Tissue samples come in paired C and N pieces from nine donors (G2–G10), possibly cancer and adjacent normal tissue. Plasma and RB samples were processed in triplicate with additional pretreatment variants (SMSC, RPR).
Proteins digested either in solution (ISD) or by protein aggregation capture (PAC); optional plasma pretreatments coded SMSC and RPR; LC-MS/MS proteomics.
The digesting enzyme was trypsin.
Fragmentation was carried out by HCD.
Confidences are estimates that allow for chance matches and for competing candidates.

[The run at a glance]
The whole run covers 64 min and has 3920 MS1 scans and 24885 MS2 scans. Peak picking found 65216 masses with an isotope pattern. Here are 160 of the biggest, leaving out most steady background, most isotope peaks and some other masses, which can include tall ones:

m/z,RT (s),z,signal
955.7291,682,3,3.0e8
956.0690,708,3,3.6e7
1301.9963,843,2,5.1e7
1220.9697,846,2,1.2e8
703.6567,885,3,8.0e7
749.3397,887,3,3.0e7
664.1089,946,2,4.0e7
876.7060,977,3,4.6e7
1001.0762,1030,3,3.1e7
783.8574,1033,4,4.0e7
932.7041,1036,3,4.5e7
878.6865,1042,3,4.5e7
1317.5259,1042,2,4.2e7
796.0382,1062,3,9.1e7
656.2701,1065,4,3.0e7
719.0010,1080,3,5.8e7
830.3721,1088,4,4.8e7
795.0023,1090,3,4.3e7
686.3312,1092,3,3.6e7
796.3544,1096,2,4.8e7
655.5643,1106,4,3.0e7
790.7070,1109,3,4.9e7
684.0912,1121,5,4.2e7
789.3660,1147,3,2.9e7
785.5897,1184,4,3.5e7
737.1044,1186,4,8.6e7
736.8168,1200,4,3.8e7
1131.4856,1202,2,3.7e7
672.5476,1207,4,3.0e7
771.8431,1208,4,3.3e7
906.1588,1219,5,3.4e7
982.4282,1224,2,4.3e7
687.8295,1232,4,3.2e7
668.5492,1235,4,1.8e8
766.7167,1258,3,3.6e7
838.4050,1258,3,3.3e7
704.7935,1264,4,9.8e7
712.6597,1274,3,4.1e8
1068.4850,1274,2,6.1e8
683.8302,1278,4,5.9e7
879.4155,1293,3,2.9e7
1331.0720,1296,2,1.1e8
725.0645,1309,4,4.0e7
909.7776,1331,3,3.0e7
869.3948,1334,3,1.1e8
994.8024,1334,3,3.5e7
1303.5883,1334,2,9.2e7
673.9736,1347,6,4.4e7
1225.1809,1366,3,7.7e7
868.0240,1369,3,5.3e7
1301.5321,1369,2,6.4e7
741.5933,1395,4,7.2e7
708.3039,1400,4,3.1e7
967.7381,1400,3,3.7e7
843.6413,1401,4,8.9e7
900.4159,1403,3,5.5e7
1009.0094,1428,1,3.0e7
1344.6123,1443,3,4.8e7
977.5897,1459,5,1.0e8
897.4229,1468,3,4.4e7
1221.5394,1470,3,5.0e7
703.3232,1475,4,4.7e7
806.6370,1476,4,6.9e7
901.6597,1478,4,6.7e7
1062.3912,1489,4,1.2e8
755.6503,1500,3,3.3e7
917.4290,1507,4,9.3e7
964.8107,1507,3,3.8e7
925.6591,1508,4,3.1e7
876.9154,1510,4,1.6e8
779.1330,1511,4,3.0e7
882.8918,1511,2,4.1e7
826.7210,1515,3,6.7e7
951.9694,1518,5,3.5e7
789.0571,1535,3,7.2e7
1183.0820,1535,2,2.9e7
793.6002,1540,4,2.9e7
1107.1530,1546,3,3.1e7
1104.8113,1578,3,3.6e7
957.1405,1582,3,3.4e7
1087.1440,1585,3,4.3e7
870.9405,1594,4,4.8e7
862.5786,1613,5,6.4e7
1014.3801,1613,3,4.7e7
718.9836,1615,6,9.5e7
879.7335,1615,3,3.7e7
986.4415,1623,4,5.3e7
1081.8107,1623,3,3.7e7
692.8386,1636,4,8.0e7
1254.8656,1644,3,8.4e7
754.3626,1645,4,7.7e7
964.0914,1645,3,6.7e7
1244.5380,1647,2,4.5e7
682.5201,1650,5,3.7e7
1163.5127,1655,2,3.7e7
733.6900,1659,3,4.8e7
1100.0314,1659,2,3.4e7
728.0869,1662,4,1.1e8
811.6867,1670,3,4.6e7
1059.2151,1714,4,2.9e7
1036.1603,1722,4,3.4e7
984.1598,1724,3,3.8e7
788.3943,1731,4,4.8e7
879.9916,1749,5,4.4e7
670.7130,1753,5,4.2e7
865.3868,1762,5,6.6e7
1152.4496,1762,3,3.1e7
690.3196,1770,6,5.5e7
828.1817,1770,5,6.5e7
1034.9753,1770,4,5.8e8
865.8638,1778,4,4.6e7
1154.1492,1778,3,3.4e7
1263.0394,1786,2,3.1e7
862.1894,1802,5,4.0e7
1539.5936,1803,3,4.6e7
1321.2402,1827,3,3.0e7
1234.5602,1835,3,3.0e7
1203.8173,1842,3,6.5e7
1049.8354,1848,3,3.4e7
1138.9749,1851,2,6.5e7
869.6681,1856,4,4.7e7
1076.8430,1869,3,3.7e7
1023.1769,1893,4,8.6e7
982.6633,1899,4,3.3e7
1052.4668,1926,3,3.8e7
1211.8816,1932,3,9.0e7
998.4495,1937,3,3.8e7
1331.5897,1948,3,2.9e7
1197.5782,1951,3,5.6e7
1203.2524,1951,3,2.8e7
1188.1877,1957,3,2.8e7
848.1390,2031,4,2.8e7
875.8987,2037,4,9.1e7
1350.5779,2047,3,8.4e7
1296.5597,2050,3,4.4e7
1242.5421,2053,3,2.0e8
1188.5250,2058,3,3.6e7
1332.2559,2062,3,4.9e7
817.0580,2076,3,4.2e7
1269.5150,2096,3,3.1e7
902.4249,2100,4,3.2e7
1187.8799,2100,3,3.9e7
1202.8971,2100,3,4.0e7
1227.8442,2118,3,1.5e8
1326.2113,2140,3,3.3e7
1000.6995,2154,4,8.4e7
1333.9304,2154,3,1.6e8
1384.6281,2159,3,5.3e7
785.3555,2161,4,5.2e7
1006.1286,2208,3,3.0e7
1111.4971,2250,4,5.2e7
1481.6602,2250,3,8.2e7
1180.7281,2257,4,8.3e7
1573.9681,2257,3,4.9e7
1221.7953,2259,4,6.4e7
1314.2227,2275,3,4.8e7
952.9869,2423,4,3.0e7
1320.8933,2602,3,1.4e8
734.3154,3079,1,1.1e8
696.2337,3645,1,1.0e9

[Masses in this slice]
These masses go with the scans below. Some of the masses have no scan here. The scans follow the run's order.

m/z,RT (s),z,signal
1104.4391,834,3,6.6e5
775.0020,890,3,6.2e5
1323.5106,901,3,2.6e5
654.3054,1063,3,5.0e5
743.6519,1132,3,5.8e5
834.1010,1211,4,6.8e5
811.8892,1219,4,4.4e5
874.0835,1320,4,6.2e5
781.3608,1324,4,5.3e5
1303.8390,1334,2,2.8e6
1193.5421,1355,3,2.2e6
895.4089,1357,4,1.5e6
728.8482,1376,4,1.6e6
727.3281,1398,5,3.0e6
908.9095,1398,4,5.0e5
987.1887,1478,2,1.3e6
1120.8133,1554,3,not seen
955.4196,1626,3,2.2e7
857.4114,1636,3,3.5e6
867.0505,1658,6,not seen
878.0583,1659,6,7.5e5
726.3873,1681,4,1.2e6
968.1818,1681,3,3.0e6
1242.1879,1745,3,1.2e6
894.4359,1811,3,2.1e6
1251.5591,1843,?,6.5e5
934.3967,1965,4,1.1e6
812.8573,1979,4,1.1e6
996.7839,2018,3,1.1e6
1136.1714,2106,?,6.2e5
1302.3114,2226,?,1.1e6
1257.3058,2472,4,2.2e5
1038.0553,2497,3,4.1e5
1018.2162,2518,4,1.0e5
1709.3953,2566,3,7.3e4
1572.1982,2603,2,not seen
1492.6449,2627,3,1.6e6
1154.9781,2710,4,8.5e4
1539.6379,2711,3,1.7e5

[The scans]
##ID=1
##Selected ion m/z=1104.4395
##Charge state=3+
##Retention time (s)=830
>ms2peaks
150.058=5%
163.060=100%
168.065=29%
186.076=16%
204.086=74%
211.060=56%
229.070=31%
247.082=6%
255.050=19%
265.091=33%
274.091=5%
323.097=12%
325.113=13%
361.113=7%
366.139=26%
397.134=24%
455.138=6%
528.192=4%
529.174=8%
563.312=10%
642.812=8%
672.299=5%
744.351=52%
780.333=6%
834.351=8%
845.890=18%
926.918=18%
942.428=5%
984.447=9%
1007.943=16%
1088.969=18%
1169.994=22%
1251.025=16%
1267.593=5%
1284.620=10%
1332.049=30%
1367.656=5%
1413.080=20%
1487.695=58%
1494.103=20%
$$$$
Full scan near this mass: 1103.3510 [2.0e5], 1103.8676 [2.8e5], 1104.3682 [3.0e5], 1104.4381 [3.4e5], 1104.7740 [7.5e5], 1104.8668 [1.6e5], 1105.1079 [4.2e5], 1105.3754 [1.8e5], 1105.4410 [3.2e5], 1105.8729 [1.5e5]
Matched peaks: no assignments
Match: unidentified

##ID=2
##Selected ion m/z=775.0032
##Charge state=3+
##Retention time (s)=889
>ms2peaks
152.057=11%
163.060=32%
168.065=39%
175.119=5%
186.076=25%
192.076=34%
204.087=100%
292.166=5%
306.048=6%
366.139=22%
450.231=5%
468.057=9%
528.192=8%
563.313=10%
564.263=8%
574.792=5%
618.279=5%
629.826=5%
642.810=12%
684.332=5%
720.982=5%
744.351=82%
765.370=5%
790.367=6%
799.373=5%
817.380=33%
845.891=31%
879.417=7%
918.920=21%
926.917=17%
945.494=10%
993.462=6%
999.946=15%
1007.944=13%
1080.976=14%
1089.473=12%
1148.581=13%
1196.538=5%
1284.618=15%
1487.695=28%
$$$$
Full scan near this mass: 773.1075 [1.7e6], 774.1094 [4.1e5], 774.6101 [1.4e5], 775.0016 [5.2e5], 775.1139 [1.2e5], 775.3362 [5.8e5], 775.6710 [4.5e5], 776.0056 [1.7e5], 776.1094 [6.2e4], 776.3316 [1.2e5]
Matched peaks:
* 168.065 = ox HexNAc-2H2O
* 175.119 = y1
* 186.076 = ox HexNAc-H2O
* 204.087 = ox HexNAc
* 292.166 = b2
* 366.139 = ox HexHexNAc
* 450.231 = y4
* 528.192 = ox Hex2HexNAc
* 563.313 = y5
* 564.263 = Y2^3
* 618.279 = Y3^3
* 642.810 = Y0^2
* 744.351 = Y1^2
* 765.370 = y7
* 817.380 = b7-18
* 845.891 = Y2^2
* 879.417 = y8
* 918.920 = Y2+Fuc^2
* 926.917 = Y3^2
* 993.462 = y9
* 1007.944 = Y4^2
* 1284.618 = Y0
* 1487.695 = Y1
Match: YKN[Glycan:HexNAc2Hex3Fuc1]NSDISSTR [90%]

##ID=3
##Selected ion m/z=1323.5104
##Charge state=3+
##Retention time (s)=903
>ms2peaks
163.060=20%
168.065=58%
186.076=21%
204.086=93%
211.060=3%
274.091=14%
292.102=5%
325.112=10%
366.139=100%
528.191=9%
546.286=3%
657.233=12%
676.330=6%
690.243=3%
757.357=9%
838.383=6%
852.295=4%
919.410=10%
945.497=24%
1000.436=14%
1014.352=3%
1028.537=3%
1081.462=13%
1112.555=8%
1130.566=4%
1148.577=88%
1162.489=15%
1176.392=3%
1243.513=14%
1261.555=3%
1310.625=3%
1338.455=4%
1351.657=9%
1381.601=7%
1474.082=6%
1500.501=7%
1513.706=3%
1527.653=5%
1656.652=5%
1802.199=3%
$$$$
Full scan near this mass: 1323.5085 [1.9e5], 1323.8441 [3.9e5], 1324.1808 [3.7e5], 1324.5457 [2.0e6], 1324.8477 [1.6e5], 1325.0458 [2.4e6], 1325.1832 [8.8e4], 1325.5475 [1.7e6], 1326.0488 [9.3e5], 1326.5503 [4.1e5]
Matched peaks: no assignments
Match: unknown

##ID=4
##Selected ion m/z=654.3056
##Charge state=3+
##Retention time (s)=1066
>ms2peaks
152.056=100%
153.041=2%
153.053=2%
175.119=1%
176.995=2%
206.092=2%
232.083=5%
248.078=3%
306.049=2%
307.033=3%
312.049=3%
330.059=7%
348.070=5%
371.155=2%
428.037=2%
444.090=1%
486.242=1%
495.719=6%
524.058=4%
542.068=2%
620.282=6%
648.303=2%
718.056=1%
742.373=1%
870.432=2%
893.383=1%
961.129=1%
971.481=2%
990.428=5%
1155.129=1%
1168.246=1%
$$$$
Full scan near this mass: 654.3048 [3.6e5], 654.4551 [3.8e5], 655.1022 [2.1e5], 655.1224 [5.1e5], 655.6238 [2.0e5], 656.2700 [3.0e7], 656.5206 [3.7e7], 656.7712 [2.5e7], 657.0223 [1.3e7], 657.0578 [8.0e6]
Matched peaks:
* 175.119 = y1
* 486.242 = b9^2
* 495.719 = y9^2
* 620.282 = y5
* 648.303 = prec-18^3
* 742.373 = b7
* 870.432 = b8
* 893.383 = y8
* 971.481 = b9
* 990.428 = y9
Match: KANTPETQTPGTDPSTC[Carbamidomethyl]R [90%]

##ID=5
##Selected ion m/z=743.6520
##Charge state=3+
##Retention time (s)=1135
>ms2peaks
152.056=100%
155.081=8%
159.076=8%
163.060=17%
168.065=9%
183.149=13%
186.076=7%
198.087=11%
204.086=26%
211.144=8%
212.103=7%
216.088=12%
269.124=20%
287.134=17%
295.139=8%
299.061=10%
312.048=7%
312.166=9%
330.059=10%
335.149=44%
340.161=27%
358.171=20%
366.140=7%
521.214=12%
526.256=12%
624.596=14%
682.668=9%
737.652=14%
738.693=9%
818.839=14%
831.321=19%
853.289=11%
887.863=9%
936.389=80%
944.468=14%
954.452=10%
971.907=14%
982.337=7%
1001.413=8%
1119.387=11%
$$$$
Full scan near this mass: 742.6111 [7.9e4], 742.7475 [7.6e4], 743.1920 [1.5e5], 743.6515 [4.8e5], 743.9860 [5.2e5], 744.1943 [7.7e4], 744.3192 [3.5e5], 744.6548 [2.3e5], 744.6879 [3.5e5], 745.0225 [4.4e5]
Matched peaks:
* 159.076 = internal-GT
* 183.149 = internal-PL-28
* 211.144 = internal-PL
* 269.124 = b4-18
* 287.134 = b4
* 335.149 = y2
* 340.161 = b5-18
* 358.171 = b5
* 521.214 = y4
* 737.652 = prec-18^3
* 831.321 = y14^2
* 853.289 = y7
* 887.863 = y15^2
* 936.389 = y16^2
* 971.907 = y17^2
* 982.337 = y8
* 1119.387 = y9
Match: AGGTAPLSAQQQHEC[Carbamidomethyl]GDADC[Carbamidomethyl]R [90%]

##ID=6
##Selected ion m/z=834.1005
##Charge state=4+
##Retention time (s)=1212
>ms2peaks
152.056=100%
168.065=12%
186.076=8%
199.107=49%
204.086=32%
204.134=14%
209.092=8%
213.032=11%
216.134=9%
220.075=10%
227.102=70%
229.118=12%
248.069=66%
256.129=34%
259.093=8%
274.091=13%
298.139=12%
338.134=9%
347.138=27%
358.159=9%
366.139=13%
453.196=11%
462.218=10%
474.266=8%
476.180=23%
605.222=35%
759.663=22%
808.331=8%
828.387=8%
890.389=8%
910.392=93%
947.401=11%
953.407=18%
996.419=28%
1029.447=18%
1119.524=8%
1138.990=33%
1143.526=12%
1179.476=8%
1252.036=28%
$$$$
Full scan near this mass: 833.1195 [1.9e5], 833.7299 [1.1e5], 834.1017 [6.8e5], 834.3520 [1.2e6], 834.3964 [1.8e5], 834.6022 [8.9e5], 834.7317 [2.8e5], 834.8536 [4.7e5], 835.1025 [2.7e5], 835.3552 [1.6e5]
Matched peaks:
* 199.107 = internal-EP-28
* 204.134 = y2
* 209.092 = internal-EP-18
* 220.075 = a2
* 227.102 = internal-EP
* 229.118 = internal-VE
* 248.069 = b2
* 259.093 = internal-EE
* 298.139 = internal-PEA
* 347.138 = b3
* 358.159 = internal-VEE
* 453.196 = internal-EPEP
* 462.218 = y4
* 476.180 = b4
* 605.222 = b5
* 759.663 = y23^3
* 808.331 = y8
* 890.389 = y18^2
* 910.392 = y27^3
* 953.407 = y28^3
* 996.419 = y29^3
* 1029.447 = y30^3
* 1138.990 = y23^2
* 1179.476 = y12
* 1252.036 = y25^2
Match: SC[Carbamidomethyl]VEEPEPEPEAAEGDGDKKGNAEGSSDEEGK [90%]

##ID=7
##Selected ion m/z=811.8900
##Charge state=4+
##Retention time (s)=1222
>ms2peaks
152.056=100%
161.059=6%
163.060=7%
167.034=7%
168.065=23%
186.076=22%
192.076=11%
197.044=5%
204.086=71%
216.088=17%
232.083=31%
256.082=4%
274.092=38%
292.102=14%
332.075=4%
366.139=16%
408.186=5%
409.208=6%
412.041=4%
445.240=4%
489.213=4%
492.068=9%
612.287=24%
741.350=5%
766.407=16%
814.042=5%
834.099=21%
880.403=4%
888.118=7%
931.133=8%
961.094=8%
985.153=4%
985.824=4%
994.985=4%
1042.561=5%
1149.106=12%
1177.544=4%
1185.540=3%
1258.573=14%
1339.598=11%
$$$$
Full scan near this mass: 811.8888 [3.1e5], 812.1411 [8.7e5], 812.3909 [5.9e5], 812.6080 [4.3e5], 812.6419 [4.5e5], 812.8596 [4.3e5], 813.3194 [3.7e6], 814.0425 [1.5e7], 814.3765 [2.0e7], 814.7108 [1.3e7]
Matched peaks: no assignments
Match: unassigned

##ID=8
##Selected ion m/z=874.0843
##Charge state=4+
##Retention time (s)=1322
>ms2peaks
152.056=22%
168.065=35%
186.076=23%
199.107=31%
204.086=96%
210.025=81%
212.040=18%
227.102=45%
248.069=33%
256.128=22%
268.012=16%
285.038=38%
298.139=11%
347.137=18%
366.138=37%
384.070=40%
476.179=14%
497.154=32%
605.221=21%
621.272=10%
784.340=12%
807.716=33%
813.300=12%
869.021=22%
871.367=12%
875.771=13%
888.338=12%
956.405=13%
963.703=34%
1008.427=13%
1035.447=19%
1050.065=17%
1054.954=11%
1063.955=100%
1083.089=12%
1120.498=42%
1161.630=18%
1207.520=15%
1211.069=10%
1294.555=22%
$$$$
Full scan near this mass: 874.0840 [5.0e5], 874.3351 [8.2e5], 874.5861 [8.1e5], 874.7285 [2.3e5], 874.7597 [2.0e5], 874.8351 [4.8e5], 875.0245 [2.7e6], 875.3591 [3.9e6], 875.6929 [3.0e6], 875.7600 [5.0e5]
Matched peaks: no assignments
Match: no reliable match

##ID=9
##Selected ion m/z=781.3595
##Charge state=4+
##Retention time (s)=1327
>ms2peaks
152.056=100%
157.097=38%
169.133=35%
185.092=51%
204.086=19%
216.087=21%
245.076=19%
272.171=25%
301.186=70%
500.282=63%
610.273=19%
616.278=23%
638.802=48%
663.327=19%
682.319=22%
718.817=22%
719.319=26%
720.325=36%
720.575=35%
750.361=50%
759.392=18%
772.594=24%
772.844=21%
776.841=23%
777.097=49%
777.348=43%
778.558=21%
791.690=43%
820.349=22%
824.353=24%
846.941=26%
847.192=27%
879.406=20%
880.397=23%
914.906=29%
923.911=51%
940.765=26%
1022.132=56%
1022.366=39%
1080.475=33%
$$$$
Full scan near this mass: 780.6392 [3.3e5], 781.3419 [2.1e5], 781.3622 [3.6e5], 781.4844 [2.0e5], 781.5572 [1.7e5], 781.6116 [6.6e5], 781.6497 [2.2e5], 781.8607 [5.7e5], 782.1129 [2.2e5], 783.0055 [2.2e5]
Matched peaks:
* 157.097 = a2
* 185.092 = b2
* 301.186 = y3
* 616.278 = b19^3
* 638.802 = y13^2
* 663.327 = y7
* 682.319 = y14^2
* 750.361 = y8
* 777.097 = prec-17^4
* 777.348 = prec-17^4 M+1
* 791.690 = b24^3
* 879.406 = y9
* 880.397 = b18^2
* 914.906 = b19-18^2
* 923.911 = b19^2
* 1080.475 = y11
Match: SPSPSSPAAVN[Deamidated]HHSSSDISPVSNESTSSSPGK [70%]

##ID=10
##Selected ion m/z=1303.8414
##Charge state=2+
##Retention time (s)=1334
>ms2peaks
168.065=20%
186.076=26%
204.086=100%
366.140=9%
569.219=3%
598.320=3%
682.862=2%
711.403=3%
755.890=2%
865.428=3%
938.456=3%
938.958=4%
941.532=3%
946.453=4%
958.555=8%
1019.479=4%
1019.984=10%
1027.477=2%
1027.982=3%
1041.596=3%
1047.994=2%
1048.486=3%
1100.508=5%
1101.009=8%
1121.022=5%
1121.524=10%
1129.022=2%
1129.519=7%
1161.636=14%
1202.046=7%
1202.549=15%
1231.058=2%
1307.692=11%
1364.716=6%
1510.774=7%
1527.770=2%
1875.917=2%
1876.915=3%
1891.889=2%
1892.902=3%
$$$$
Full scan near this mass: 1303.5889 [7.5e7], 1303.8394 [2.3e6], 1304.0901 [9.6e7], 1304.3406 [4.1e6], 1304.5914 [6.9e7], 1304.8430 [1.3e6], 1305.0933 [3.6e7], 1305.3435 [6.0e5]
Matched peaks: no assignments
Match: no reliable match

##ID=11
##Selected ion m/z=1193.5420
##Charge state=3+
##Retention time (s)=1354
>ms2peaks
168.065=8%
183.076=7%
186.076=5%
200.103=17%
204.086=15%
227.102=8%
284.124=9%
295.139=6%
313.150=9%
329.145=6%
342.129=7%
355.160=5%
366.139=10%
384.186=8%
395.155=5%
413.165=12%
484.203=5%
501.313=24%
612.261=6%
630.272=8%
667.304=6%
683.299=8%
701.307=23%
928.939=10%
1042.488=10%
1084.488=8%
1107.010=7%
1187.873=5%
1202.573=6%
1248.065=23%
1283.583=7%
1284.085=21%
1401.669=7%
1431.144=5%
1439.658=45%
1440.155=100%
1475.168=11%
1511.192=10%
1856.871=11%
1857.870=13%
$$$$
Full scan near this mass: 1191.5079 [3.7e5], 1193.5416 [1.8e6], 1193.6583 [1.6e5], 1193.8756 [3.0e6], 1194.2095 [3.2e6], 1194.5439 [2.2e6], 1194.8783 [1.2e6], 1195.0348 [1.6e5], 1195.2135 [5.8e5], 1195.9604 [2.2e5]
Matched peaks:
* 183.076 = b2-17
* 200.103 = b2
* 227.102 = internal-EP
* 284.124 = internal-PAD
* 295.139 = internal-PSQ-18
* 313.150 = internal-PSQ
* 329.145 = b3
* 342.129 = internal-DEP
* 355.160 = internal-APAD
* 384.186 = internal-APSQ
* 413.165 = b4-17
* 501.313 = y4
* 612.261 = b6-18
* 630.272 = b6
* 683.299 = b7-18
* 701.307 = b7
* 928.939 = y17^2
* 1084.488 = b11
* 1187.873 = prec-17^3
* 1202.573 = y10
* 1248.065 = y23^2
* 1283.583 = y24^2
* 1401.669 = y12
* 1431.144 = y27-17^2
* 1439.658 = y27^2
* 1440.155 = y27^2 M+1
* 1475.168 = y28^2
* 1856.871 = y17
* 1857.870 = y17 M+1
Match: AQETEAAPSQAPADEPEPESAAAQSQENQDTRPK [90%]

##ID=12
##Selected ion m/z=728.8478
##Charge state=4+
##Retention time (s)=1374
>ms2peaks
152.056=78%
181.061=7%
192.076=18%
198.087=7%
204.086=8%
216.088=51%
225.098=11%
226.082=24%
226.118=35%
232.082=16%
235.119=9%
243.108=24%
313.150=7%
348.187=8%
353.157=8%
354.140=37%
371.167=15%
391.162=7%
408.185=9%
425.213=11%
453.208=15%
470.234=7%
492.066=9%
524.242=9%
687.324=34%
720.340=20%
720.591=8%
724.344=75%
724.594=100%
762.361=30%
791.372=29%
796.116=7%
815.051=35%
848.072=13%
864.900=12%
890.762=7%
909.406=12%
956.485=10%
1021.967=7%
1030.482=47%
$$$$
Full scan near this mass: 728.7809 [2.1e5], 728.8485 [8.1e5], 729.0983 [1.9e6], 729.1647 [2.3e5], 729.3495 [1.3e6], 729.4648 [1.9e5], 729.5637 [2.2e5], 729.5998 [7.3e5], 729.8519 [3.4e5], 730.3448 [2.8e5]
Matched peaks:
* 225.098 = b2-18
* 226.082 = b2-17
* 226.118 = internal-PQ
* 235.119 = internal-PH
* 243.108 = b2
* 313.150 = internal-SPQ
* 348.187 = y3
* 353.157 = b3-18
* 354.140 = b3-17
* 371.167 = b3
* 453.208 = b4-17
* 470.234 = b4
* 524.242 = b5-17
* 687.324 = y19^3
* 724.344 = prec-18^4
* 724.594 = prec-17^4
* 762.361 = y21^3
* 791.372 = y22^3
* 815.051 = y23^3
* 848.072 = y24^3
* 864.900 = y16^2
* 890.762 = y25^3
* 909.406 = y8
* 1021.967 = y19-17^2
* 1030.482 = y19^2
Match: QNQVASPQPPHPGEITNAHNSSC[Carbamidomethyl]ISNK [90%]

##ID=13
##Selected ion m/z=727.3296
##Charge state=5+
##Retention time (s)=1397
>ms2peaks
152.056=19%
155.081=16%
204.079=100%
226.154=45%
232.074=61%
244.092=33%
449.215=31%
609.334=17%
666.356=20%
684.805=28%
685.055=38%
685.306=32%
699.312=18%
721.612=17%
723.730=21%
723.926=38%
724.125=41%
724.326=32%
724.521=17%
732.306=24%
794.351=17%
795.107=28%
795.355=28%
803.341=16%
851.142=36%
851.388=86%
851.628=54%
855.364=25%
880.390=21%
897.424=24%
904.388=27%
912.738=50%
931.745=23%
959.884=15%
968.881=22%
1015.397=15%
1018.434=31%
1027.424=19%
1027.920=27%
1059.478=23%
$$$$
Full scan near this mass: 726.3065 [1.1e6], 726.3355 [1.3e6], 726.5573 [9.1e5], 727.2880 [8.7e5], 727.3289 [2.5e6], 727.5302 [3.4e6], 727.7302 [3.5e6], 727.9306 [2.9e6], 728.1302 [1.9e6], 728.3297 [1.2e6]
Matched peaks:
* 155.081 = internal-PG
* 204.079 = a2
* 226.154 = internal-PK
* 232.074 = b2
* 449.215 = b10^2
* 723.730 = prec-18^5
* 723.926 = prec-17^5
* 724.125 = prec-17^5 M+1
* 724.326 = prec-17^5 M+2
* 724.521 = prec-17^5 M+3
* 732.306 = y6
* 803.341 = y7
* 851.388 = y22^3
* 880.390 = y23^3
* 897.424 = b10
* 904.388 = y8
* 912.738 = y24^3
* 931.745 = y25^3
* 1018.434 = y9
* 1027.424 = y17^2
* 1027.920 = y17^2 M+1
* 1059.478 = y30^3
Match: C[Carbamidomethyl]APKPGASAGPSTAVQVHDVC[Carbamidomethyl]VC[Carbamidomethyl]QHNTAGPNC[Carbamidomethyl]ER [90%]

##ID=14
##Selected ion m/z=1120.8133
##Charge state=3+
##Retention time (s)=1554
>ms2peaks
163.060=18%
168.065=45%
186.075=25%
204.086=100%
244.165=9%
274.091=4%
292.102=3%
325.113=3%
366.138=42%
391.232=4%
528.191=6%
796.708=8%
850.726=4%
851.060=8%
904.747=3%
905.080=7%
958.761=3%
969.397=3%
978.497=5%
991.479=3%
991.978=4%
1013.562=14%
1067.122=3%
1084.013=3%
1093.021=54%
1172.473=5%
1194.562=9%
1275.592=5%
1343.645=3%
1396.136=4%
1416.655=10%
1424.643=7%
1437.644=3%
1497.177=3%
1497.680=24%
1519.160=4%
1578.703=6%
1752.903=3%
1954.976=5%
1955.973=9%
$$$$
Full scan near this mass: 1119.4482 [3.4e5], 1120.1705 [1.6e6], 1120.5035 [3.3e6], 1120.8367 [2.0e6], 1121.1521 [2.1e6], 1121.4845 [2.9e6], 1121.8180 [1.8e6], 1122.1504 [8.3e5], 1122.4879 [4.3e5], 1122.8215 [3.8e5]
Matched peaks: no assignments
Match: unidentified

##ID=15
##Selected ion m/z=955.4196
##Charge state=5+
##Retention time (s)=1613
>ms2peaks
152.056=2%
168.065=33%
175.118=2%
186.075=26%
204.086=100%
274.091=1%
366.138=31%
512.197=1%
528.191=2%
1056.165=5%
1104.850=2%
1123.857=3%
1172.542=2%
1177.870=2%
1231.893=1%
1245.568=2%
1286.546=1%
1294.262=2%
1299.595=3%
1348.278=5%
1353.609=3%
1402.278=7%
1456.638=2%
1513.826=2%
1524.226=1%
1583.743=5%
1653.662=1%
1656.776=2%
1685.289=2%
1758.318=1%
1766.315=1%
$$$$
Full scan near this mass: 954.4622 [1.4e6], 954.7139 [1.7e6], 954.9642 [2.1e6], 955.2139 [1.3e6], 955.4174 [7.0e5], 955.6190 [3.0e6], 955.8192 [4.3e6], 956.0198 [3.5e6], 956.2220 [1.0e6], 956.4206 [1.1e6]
Matched peaks: no assignments
Match: unassigned

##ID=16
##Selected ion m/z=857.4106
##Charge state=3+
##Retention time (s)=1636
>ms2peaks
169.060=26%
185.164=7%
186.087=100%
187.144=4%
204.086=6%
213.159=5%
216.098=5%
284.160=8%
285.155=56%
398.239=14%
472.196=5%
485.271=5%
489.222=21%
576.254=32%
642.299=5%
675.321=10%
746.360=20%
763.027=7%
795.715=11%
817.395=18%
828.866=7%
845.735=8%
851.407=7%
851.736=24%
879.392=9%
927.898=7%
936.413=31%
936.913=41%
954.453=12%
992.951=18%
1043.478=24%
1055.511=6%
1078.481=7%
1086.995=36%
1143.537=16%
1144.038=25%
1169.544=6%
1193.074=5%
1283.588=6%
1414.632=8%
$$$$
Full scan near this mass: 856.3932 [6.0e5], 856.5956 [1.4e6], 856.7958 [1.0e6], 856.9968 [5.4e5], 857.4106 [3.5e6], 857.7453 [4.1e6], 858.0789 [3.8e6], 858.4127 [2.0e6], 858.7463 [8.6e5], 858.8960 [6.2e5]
Matched peaks:
* 169.060 = b2-17
* 185.164 = internal-VL-28
* 186.087 = b2
* 213.159 = internal-VL
* 216.098 = internal-NT
* 284.160 = internal-VSP
* 285.155 = b3
* 398.239 = b4
* 472.196 = y4-17
* 485.271 = b5
* 489.222 = y4
* 576.254 = y5
* 642.299 = y12^2
* 675.321 = y6
* 746.360 = y7
* 795.715 = y22^3
* 817.395 = y8
* 828.866 = y15^2
* 851.407 = prec-18^3
* 851.736 = prec-17^3
* 879.392 = y16^2
* 927.898 = y17-17^2
* 936.413 = y17^2
* 936.913 = y17^2 M+1
* 954.453 = y9
* 992.951 = y18^2
* 1043.478 = y19^2
* 1055.511 = y10
* 1078.481 = y20-17^2
* 1086.995 = y20^2
* 1143.537 = y21^2
* 1144.038 = y21^2 M+1
* 1169.544 = y11
* 1193.074 = y22^2
* 1283.588 = y12
* 1414.632 = y13
Match: GQVLSTINTNQMNNTHAAVSPC[Carbamidomethyl]GR [99%]

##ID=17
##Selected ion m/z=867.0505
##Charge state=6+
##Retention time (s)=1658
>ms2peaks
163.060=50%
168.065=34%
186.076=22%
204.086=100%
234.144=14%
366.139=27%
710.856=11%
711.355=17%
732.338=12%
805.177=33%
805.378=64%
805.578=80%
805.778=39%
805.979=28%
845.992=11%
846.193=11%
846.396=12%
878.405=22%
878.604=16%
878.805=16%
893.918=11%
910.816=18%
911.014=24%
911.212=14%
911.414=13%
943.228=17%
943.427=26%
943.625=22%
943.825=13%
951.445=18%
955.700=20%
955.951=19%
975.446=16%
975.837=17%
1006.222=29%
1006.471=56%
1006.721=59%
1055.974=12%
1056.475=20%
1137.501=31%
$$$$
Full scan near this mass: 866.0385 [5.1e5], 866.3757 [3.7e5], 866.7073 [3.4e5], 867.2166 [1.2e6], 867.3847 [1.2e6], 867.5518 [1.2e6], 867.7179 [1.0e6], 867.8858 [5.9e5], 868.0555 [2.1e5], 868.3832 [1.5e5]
Matched peaks: no assignments
Match: unknown

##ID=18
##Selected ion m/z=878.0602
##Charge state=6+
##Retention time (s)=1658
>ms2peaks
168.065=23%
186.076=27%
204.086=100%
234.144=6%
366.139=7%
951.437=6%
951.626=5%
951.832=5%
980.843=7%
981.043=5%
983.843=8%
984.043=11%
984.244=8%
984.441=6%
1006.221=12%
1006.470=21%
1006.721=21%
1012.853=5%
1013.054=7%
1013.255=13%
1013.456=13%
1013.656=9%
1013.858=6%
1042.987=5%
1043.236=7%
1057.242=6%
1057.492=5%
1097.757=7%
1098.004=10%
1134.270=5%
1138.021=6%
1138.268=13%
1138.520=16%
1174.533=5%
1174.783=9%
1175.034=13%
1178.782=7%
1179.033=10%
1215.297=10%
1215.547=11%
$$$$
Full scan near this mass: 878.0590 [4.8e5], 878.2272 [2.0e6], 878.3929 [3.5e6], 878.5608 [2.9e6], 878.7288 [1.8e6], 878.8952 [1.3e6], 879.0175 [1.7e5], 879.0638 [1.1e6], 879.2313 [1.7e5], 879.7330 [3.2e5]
Matched peaks: no assignments
Match: unknown

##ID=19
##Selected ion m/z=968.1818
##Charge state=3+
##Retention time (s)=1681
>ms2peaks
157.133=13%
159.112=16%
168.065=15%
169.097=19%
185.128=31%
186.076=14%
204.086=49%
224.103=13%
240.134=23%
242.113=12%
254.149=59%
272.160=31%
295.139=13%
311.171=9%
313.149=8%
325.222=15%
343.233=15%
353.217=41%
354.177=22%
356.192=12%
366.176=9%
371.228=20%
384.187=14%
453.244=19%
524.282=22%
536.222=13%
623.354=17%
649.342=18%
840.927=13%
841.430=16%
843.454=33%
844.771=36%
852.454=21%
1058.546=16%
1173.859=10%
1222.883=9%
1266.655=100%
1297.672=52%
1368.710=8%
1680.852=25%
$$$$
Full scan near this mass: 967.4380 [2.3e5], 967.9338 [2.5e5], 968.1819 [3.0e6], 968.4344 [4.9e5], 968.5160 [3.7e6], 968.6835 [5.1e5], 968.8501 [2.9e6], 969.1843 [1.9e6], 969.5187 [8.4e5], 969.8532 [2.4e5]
Matched peaks:
* 157.133 = a2
* 169.097 = internal-PA
* 185.128 = b2
* 224.103 = internal-PGS-18
* 240.134 = internal-AAP
* 242.113 = internal-PGS
* 254.149 = b3-18
* 272.160 = b3
* 311.171 = internal-AAPA
* 313.149 = internal-APGS
* 343.233 = a4
* 353.217 = b4-18
* 354.177 = internal-PAGGA
* 371.228 = b4
* 384.187 = internal-PGSAA
* 453.244 = internal-PAGGAV
* 649.342 = y14^2
* 840.927 = y19^2
* 841.430 = y19^2 M+1
* 843.454 = y8
* 1058.546 = y11
* 1266.655 = y30^2
* 1297.672 = y14
* 1368.710 = y15
* 1680.852 = y19
Match: LASVPAGGAVAVSAAPGSAAPAAGSAPAAAEEKK [60%]

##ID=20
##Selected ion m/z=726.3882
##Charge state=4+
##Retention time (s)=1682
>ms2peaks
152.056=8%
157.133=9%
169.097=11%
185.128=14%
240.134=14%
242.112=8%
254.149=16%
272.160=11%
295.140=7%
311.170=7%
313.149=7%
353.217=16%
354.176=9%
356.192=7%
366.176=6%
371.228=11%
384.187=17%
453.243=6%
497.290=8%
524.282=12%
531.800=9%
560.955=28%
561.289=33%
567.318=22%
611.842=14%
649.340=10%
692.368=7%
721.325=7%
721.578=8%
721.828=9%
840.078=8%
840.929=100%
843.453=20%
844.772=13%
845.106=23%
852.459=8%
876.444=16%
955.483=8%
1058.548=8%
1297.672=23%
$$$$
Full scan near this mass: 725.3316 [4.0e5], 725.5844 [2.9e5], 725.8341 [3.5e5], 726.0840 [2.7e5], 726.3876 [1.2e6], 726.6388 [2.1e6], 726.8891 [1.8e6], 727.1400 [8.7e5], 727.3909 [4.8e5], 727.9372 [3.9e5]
Matched peaks:
* 157.133 = a2
* 169.097 = internal-PA
* 185.128 = b2
* 240.134 = internal-AAP
* 242.112 = internal-PGS
* 254.149 = b3-18
* 272.160 = b3
* 311.170 = internal-AAPA
* 313.149 = internal-APGS
* 353.217 = b4-18
* 354.176 = internal-PAGGA
* 371.228 = b4
* 384.187 = internal-PGSAA
* 453.243 = internal-PAGGAV
* 560.955 = y19^3
* 561.289 = y19^3 M+1
* 649.340 = y14^2
* 840.929 = y19^2
* 843.453 = y8
* 844.772 = y30^3
* 845.106 = y30^3 M+1
* 876.444 = y20^2
* 955.483 = y22^2
* 1058.548 = y11
* 1297.672 = y14
Match: LASVPAGGAVAVSAAPGSAAPAAGSAPAAAEEKK [90%]

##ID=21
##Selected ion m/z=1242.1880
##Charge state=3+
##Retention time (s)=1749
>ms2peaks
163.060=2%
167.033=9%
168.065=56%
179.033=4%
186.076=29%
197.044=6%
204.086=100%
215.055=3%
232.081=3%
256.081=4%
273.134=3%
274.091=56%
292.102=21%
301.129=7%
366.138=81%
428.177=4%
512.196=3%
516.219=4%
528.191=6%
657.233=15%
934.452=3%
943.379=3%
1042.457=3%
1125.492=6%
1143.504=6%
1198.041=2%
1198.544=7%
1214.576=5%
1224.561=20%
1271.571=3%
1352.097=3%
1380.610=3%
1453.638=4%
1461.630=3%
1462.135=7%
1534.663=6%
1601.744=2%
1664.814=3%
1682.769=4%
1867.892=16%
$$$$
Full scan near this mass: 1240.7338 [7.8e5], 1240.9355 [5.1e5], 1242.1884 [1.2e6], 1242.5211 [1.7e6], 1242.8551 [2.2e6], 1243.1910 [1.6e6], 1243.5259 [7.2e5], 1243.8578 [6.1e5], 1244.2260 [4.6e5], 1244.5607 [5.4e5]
Matched peaks: no assignments
Match: none found

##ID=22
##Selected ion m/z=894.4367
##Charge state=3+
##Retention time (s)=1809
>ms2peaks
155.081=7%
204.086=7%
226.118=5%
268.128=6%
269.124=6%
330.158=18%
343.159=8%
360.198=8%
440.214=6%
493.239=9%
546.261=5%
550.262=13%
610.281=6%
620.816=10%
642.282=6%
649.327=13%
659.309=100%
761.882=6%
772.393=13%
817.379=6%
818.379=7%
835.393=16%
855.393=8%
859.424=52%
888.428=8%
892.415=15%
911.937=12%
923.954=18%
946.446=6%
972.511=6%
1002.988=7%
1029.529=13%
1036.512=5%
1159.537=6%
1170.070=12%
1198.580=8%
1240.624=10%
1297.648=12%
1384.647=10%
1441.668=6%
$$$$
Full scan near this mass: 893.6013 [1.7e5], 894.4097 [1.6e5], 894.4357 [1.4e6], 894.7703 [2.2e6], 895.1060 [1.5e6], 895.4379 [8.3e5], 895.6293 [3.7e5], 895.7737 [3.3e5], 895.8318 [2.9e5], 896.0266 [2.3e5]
Matched peaks:
* 155.081 = internal-GP
* 226.118 = internal-PQ
* 268.128 = b3-18
* 269.124 = internal-GPN
* 330.158 = y6^2
* 343.159 = b4
* 360.198 = y3
* 440.214 = b5
* 493.239 = internal-PP[Oxidation]GPQ
* 546.261 = y5
* 550.262 = internal-PP[Oxidation]GPQG
* 610.281 = b7
* 620.816 = y12^2
* 642.282 = y6-17
* 649.327 = y13^2
* 659.309 = y6
* 761.882 = y15^2
* 772.393 = y7
* 817.379 = b9-18
* 835.393 = b9
* 859.424 = y8
* 888.428 = prec-18^3
* 892.415 = b10
* 923.954 = y19^2
* 972.511 = y9
* 1029.529 = y10
* 1036.512 = y21^2
* 1159.537 = b13
* 1170.070 = y24^2
* 1198.580 = y25^2
* 1240.624 = y12
* 1297.648 = y13
* 1384.647 = b15
* 1441.668 = b16
Match: GDIGPP[Oxidation]GPQGPP[Oxidation]GPQGPNGLSIP[Oxidation]GEQGR [65%]

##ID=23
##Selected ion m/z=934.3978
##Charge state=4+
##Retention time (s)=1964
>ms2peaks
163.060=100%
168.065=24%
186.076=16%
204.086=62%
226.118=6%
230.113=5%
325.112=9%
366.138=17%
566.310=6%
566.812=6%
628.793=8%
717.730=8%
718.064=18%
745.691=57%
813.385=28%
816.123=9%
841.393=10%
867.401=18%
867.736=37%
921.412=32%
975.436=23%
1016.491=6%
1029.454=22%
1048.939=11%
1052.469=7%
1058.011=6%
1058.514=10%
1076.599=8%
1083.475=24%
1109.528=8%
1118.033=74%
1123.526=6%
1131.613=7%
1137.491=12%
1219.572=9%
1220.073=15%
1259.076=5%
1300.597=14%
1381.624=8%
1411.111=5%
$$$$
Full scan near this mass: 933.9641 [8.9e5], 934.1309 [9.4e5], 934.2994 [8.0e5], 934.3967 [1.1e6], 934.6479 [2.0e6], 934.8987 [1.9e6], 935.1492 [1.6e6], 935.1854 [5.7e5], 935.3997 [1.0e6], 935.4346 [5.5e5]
Matched peaks: no assignments
Match: unassigned

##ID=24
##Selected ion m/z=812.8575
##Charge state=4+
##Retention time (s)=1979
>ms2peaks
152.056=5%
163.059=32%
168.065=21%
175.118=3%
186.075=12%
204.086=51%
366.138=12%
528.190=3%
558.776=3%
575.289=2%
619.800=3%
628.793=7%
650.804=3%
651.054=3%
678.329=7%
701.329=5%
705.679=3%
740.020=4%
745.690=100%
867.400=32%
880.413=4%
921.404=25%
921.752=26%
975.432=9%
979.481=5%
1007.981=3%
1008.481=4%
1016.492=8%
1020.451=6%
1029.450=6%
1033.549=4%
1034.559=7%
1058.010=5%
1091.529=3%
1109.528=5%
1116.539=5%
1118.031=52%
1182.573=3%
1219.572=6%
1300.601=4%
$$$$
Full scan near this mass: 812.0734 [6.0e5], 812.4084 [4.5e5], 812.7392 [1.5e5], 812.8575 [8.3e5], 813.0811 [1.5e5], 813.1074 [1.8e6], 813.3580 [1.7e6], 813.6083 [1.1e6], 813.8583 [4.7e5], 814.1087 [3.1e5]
Matched peaks:
* 168.065 = ox HexNAc-2H2O
* 175.118 = y1
* 186.075 = ox HexNAc-H2O
* 204.086 = ox HexNAc
* 366.138 = ox HexHexNAc
* 528.190 = ox Hex2HexNAc
* 575.289 = b5
* 628.793 = b11^2
* 650.804 = Y3^4
* 651.054 = Y3^4 M+1
* 678.329 = b12^2
* 745.690 = Y1^3
* 867.400 = Y3^3
* 975.432 = Y5^3
* 1016.492 = Y0^2
* 1020.451 = b9
* 1118.031 = Y1^2
* 1219.572 = Y2^2
* 1300.601 = Y3^2
Match: RFAEAAC[Carbamidomethyl]DVVHVMLN[Glycan:HexNAc2Hex5]GSR [90%]

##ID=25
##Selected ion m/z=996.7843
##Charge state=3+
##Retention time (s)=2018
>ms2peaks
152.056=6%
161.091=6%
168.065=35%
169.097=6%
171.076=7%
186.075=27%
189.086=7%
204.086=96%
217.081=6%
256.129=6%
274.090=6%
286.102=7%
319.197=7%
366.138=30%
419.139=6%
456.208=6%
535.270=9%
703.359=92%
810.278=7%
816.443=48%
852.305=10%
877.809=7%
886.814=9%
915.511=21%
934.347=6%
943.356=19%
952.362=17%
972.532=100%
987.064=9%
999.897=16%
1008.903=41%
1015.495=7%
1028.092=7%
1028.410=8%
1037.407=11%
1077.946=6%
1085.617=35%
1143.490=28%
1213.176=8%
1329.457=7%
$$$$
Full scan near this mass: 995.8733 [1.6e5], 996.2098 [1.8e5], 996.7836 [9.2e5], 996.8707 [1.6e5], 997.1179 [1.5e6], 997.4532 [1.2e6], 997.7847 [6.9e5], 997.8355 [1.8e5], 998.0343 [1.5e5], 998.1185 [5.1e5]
Matched peaks:
* 161.091 = a2
* 169.097 = internal-PA
* 171.076 = b2-18
* 189.086 = b2
* 217.081 = internal-DT
* 256.129 = internal-PAS
* 286.102 = b3-18
* 319.197 = y3
* 419.139 = b4
* 456.208 = internal-PASEA
* 535.270 = y5
* 703.359 = y7
* 816.443 = y8
* 852.305 = b16^2
* 886.814 = b17-18^2
* 915.511 = y9
* 943.356 = b18-18^2
* 952.362 = b18^2
* 972.532 = y10
* 999.897 = b19-18^2
* 1008.903 = b19^2
* 1028.410 = b20-18^2
* 1037.407 = b20^2
* 1077.946 = b21-18^2
* 1085.617 = y11
* 1143.490 = b22^2
* 1329.457 = b12
Match: TSDDTPNHGC[Carbamidomethyl]EDASDTSLLGVLPASEATK [90%]

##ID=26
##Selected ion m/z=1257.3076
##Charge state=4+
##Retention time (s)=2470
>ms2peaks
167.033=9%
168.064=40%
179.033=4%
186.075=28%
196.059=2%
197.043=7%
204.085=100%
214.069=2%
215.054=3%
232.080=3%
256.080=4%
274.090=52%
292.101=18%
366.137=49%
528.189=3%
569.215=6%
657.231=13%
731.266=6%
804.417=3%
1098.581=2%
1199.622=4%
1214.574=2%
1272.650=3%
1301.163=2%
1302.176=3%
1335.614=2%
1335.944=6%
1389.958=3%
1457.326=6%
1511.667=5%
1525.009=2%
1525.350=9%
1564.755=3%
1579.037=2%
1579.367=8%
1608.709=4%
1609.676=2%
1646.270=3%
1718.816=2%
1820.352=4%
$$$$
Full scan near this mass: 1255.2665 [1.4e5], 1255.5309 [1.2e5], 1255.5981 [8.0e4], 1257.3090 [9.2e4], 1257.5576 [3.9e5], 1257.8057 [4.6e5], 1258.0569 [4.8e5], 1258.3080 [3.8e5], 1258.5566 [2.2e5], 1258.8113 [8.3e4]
Matched peaks: no assignments
Match: unknown

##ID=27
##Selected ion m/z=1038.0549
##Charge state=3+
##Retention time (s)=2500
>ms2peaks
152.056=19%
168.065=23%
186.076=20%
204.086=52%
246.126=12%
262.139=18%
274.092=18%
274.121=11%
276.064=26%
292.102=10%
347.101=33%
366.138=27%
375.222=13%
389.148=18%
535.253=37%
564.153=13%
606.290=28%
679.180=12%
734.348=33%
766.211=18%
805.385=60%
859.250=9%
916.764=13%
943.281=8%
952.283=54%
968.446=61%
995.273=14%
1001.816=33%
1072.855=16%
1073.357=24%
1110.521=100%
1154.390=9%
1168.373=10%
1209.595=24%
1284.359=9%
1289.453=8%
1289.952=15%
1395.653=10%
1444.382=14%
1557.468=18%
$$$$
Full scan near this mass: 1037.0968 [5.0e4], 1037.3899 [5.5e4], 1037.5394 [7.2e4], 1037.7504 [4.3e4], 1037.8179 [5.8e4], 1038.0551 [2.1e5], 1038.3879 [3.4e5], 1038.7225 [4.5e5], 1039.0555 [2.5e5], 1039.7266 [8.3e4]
Matched peaks:
* 246.126 = internal-C[Carbamidomethyl]L-28
* 262.139 = y2
* 274.121 = internal-C[Carbamidomethyl]L
* 276.064 = internal-C[Carbamidomethyl]D
* 347.101 = b3
* 375.222 = y3
* 389.148 = internal-LC[Carbamidomethyl]D
* 535.253 = y4
* 564.153 = b5
* 606.290 = y5
* 679.180 = b6
* 734.348 = y6
* 766.211 = b7
* 805.385 = y7
* 968.446 = y8
* 995.273 = b10
* 1110.521 = y10
* 1209.595 = y11
* 1284.359 = b12
* 1395.653 = y13
* 1444.382 = b13
* 1557.468 = b14
Match: DAC[Carbamidomethyl]GC[Carbamidomethyl]DSGGDC[Carbamidomethyl]EC[Carbamidomethyl]LC[Carbamidomethyl]DAVAAYAQAC[Carbamidomethyl]LDK [99%]

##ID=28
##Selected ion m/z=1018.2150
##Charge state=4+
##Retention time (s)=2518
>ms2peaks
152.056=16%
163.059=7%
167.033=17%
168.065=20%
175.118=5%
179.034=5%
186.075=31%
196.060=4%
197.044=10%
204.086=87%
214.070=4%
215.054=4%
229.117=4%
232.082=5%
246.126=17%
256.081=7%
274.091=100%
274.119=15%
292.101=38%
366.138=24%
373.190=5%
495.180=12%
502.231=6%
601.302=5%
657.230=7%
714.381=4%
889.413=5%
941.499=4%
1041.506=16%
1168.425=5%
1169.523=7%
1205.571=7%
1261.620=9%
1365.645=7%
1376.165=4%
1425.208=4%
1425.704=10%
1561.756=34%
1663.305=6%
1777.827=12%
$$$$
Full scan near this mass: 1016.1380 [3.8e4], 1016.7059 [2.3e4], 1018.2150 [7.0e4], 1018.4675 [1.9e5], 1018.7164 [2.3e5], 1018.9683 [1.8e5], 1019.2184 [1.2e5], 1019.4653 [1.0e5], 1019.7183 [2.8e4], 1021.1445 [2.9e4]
Matched peaks: no assignments
Match: not identified

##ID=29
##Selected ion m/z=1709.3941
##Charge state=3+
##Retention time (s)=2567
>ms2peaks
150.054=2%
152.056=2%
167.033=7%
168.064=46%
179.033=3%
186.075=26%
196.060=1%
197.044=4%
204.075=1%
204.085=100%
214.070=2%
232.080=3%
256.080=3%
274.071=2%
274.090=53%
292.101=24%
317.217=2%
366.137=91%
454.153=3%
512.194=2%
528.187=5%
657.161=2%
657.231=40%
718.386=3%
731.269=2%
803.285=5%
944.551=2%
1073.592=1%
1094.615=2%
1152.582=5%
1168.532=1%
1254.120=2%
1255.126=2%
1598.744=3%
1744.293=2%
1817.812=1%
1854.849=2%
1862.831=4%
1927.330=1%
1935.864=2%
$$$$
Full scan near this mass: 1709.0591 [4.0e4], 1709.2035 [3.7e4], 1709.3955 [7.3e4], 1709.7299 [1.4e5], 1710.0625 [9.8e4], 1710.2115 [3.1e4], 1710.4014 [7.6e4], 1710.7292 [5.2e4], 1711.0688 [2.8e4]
Matched peaks:
* 168.064 = ox HexNAc-2H2O
* 186.075 = ox HexNAc-H2O
* 204.085 = ox HexNAc
* 274.090 = ox NeuAc-H2O
* 292.101 = ox NeuAc
* 317.217 = y3
* 366.137 = ox HexHexNAc
* 512.194 = ox HexHexNAcFuc
* 528.187 = ox Hex2HexNAc
* 657.231 = ox HexHexNAcNeuAc
* 718.386 = y6
* 944.551 = y8
* 1073.592 = y9
* 1152.582 = Y1^2
* 1254.120 = Y2^2
Match: VLSNNSDANLELINTWVAK carrying about 3024 Da of N-glycan of unsettled composition, taking the precursor as the M+1 isotope peak [90%]

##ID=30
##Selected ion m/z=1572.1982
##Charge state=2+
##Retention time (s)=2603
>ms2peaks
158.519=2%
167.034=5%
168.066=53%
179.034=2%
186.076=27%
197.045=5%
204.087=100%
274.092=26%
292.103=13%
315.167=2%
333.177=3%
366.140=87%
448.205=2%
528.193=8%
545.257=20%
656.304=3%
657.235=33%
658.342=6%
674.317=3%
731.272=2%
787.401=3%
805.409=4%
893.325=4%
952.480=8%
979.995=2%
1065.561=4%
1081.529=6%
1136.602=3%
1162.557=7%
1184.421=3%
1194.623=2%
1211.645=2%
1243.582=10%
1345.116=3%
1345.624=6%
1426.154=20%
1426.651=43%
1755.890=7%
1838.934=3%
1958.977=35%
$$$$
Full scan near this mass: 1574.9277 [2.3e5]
Matched peaks:
* 168.066 = ox HexNAc-2H2O
* 186.076 = ox HexNAc-H2O
* 204.087 = ox HexNAc
* 274.092 = ox NeuAc-H2O
* 292.103 = ox NeuAc
* 315.167 = y3-18
* 333.177 = y3
* 366.140 = ox HexHexNAc
* 448.205 = y4
* 528.193 = ox Hex2HexNAc
* 545.257 = y5
* 657.235 = ox HexHexNAcNeuAc
* 658.342 = y6
* 674.317 = b7-17
* 787.401 = b8-17
* 805.409 = y7
* 952.480 = y8
* 979.995 = Y1^2
* 1065.561 = y9
* 1081.529 = b10-17
* 1136.602 = y10
* 1162.557 = Y3^2
* 1194.623 = b11-17
* 1211.645 = b11
* 1243.582 = Y4^2
* 1755.890 = Y0
* 1958.977 = Y1
Match: YLGN[Glycan:HexNAc3Hex3NeuAc1]ATAIFFLPDEGK via the M+1 peak [90%]

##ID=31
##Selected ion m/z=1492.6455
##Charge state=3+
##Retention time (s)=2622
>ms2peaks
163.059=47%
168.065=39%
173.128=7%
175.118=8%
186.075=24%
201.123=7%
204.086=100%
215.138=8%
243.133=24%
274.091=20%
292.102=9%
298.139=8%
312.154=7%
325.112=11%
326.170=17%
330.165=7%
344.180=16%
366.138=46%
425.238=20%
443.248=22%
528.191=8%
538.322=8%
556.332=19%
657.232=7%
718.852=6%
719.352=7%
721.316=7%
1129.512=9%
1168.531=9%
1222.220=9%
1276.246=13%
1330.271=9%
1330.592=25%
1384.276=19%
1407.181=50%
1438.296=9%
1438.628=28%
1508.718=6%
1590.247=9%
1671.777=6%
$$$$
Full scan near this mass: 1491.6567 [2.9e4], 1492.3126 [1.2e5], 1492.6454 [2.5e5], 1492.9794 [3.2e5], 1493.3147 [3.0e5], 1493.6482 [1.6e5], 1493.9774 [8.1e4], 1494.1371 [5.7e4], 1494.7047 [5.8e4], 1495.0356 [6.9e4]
Matched peaks:
* 168.065 = ox HexNAc-2H2O
* 173.128 = internal-TV-28
* 175.118 = y1
* 186.075 = ox HexNAc-H2O
* 201.123 = internal-TV
* 204.086 = ox HexNAc
* 215.138 = a2
* 243.133 = b2
* 298.139 = internal-PAE
* 312.154 = internal-ETV-18
* 326.170 = b3-18
* 330.165 = internal-ETV
* 344.180 = b3
* 366.138 = ox HexHexNAc
* 425.238 = b4-18
* 443.248 = b4
* 528.191 = ox Hex2HexNAc
* 538.322 = b5-18
* 556.332 = b5
* 721.316 = internal-PAEFFE
* 1407.181 = Y1^2
* 1508.718 = Y2^2
Match: IETVLPAEFFEVLSSSQNGSYHR with an N-glycan of about 1865 Da, composition not settled, taking the precursor as the M+1 isotope peak [90%]

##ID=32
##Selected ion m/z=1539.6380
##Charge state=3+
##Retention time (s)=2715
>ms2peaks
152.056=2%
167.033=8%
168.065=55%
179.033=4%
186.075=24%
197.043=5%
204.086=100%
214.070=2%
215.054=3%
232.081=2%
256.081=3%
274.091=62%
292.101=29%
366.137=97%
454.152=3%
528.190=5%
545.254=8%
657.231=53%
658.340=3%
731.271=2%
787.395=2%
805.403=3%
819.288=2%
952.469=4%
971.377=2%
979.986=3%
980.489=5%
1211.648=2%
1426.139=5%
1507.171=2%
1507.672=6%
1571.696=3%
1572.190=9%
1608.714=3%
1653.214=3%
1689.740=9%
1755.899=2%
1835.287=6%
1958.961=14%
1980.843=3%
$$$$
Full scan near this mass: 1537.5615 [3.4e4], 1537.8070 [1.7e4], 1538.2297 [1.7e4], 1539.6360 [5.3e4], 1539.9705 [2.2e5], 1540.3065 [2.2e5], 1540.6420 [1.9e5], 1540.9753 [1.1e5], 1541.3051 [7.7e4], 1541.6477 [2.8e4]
Matched peaks:
* 168.065 = ox HexNAc-2H2O
* 186.075 = ox HexNAc-H2O
* 204.086 = ox HexNAc
* 274.091 = ox NeuAc-H2O
* 292.101 = ox NeuAc
* 366.137 = ox HexHexNAc
* 528.190 = ox Hex2HexNAc
* 545.254 = y5
* 657.231 = ox HexHexNAcNeuAc
* 658.340 = y6
* 787.395 = b8-17
* 805.403 = y7
* 952.469 = y8
* 979.986 = Y1^2
* 980.489 = Y1^2 M+1
* 1211.648 = b11
* 1755.899 = Y0
* 1958.961 = Y1
Match: YLGN[Glycan:HexNAc5Hex6NeuAc3]ATAIFFLPDEGK [90%]

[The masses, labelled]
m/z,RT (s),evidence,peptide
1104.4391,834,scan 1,unassigned
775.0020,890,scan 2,YKN[Glycan:HexNAc2Hex3Fuc1]NSDISSTR
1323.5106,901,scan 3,unassigned
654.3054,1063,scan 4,KANTPETQTPGTDPSTC[Carbamidomethyl]R
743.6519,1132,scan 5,AGGTAPLSAQQQHEC[Carbamidomethyl]GDADC[Carbamidomethyl]R
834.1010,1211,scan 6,SC[Carbamidomethyl]VEEPEPEPEAAEGDGDKKGNAEGSSDEEGK
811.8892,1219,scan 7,unassigned
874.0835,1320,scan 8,unassigned
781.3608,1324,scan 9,SPSPSSPAAVN[Deamidated]HHSSSDISPVSNESTSSSPGK (uncertain)
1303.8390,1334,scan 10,unassigned
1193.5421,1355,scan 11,AQETEAAPSQAPADEPEPESAAAQSQENQDTRPK
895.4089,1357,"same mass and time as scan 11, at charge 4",AQETEAAPSQAPADEPEPESAAAQSQENQDTRPK
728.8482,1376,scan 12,QNQVASPQPPHPGEITNAHNSSC[Carbamidomethyl]ISNK
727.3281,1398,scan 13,C[Carbamidomethyl]APKPGASAGPSTAVQVHDVC[Carbamidomethyl]VC[Carbamidomethyl]QHNTAGPNC[Carbamidomethyl]ER
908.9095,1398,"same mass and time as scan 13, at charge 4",C[Carbamidomethyl]APKPGASAGPSTAVQVHDVC[Carbamidomethyl]VC[Carbamidomethyl]QHNTAGPNC[Carbamidomethyl]ER
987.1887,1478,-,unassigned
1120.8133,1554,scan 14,unassigned
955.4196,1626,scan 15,unassigned
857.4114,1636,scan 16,GQVLSTINTNQMNNTHAAVSPC[Carbamidomethyl]GR
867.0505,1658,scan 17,unassigned
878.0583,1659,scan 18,unassigned
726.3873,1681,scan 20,LASVPAGGAVAVSAAPGSAAPAAGSAPAAAEEKK
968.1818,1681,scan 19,LASVPAGGAVAVSAAPGSAAPAAGSAPAAAEEKK (uncertain)
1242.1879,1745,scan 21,unassigned
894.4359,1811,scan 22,GDIGPP[Oxidation]GPQGPP[Oxidation]GPQGPNGLSIP[Oxidation]GEQGR (uncertain)
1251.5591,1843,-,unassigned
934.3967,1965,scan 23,unassigned
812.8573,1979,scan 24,RFAEAAC[Carbamidomethyl]DVVHVMLN[Glycan:HexNAc2Hex5]GSR
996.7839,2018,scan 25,TSDDTPNHGC[Carbamidomethyl]EDASDTSLLGVLPASEATK
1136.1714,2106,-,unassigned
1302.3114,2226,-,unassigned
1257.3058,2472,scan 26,unassigned
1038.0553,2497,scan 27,DAC[Carbamidomethyl]GC[Carbamidomethyl]DSGGDC[Carbamidomethyl]EC[Carbamidomethyl]LC[Carbamidomethyl]DAVAAYAQAC[Carbamidomethyl]LDK
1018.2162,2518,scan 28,unassigned
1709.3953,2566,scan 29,"VLSNNSDANLELINTWVAK plus an N-glycan near 3024 Da; its composition is open, taking the precursor as the M+1 isotope peak"
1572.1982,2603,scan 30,YLGN[Glycan:HexNAc3Hex3NeuAc1]ATAIFFLPDEGK via the M+1 peak
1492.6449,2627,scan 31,"IETVLPAEFFEVLSSSQNGSYHR with an N-glycan of about 1865 Da, composition not settled, taking the precursor as the M+1 isotope peak"
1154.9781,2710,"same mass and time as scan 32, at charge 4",YLGN[Glycan:HexNAc5Hex6NeuAc3]ATAIFFLPDEGK
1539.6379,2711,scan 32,YLGN[Glycan:HexNAc5Hex6NeuAc3]ATAIFFLPDEGK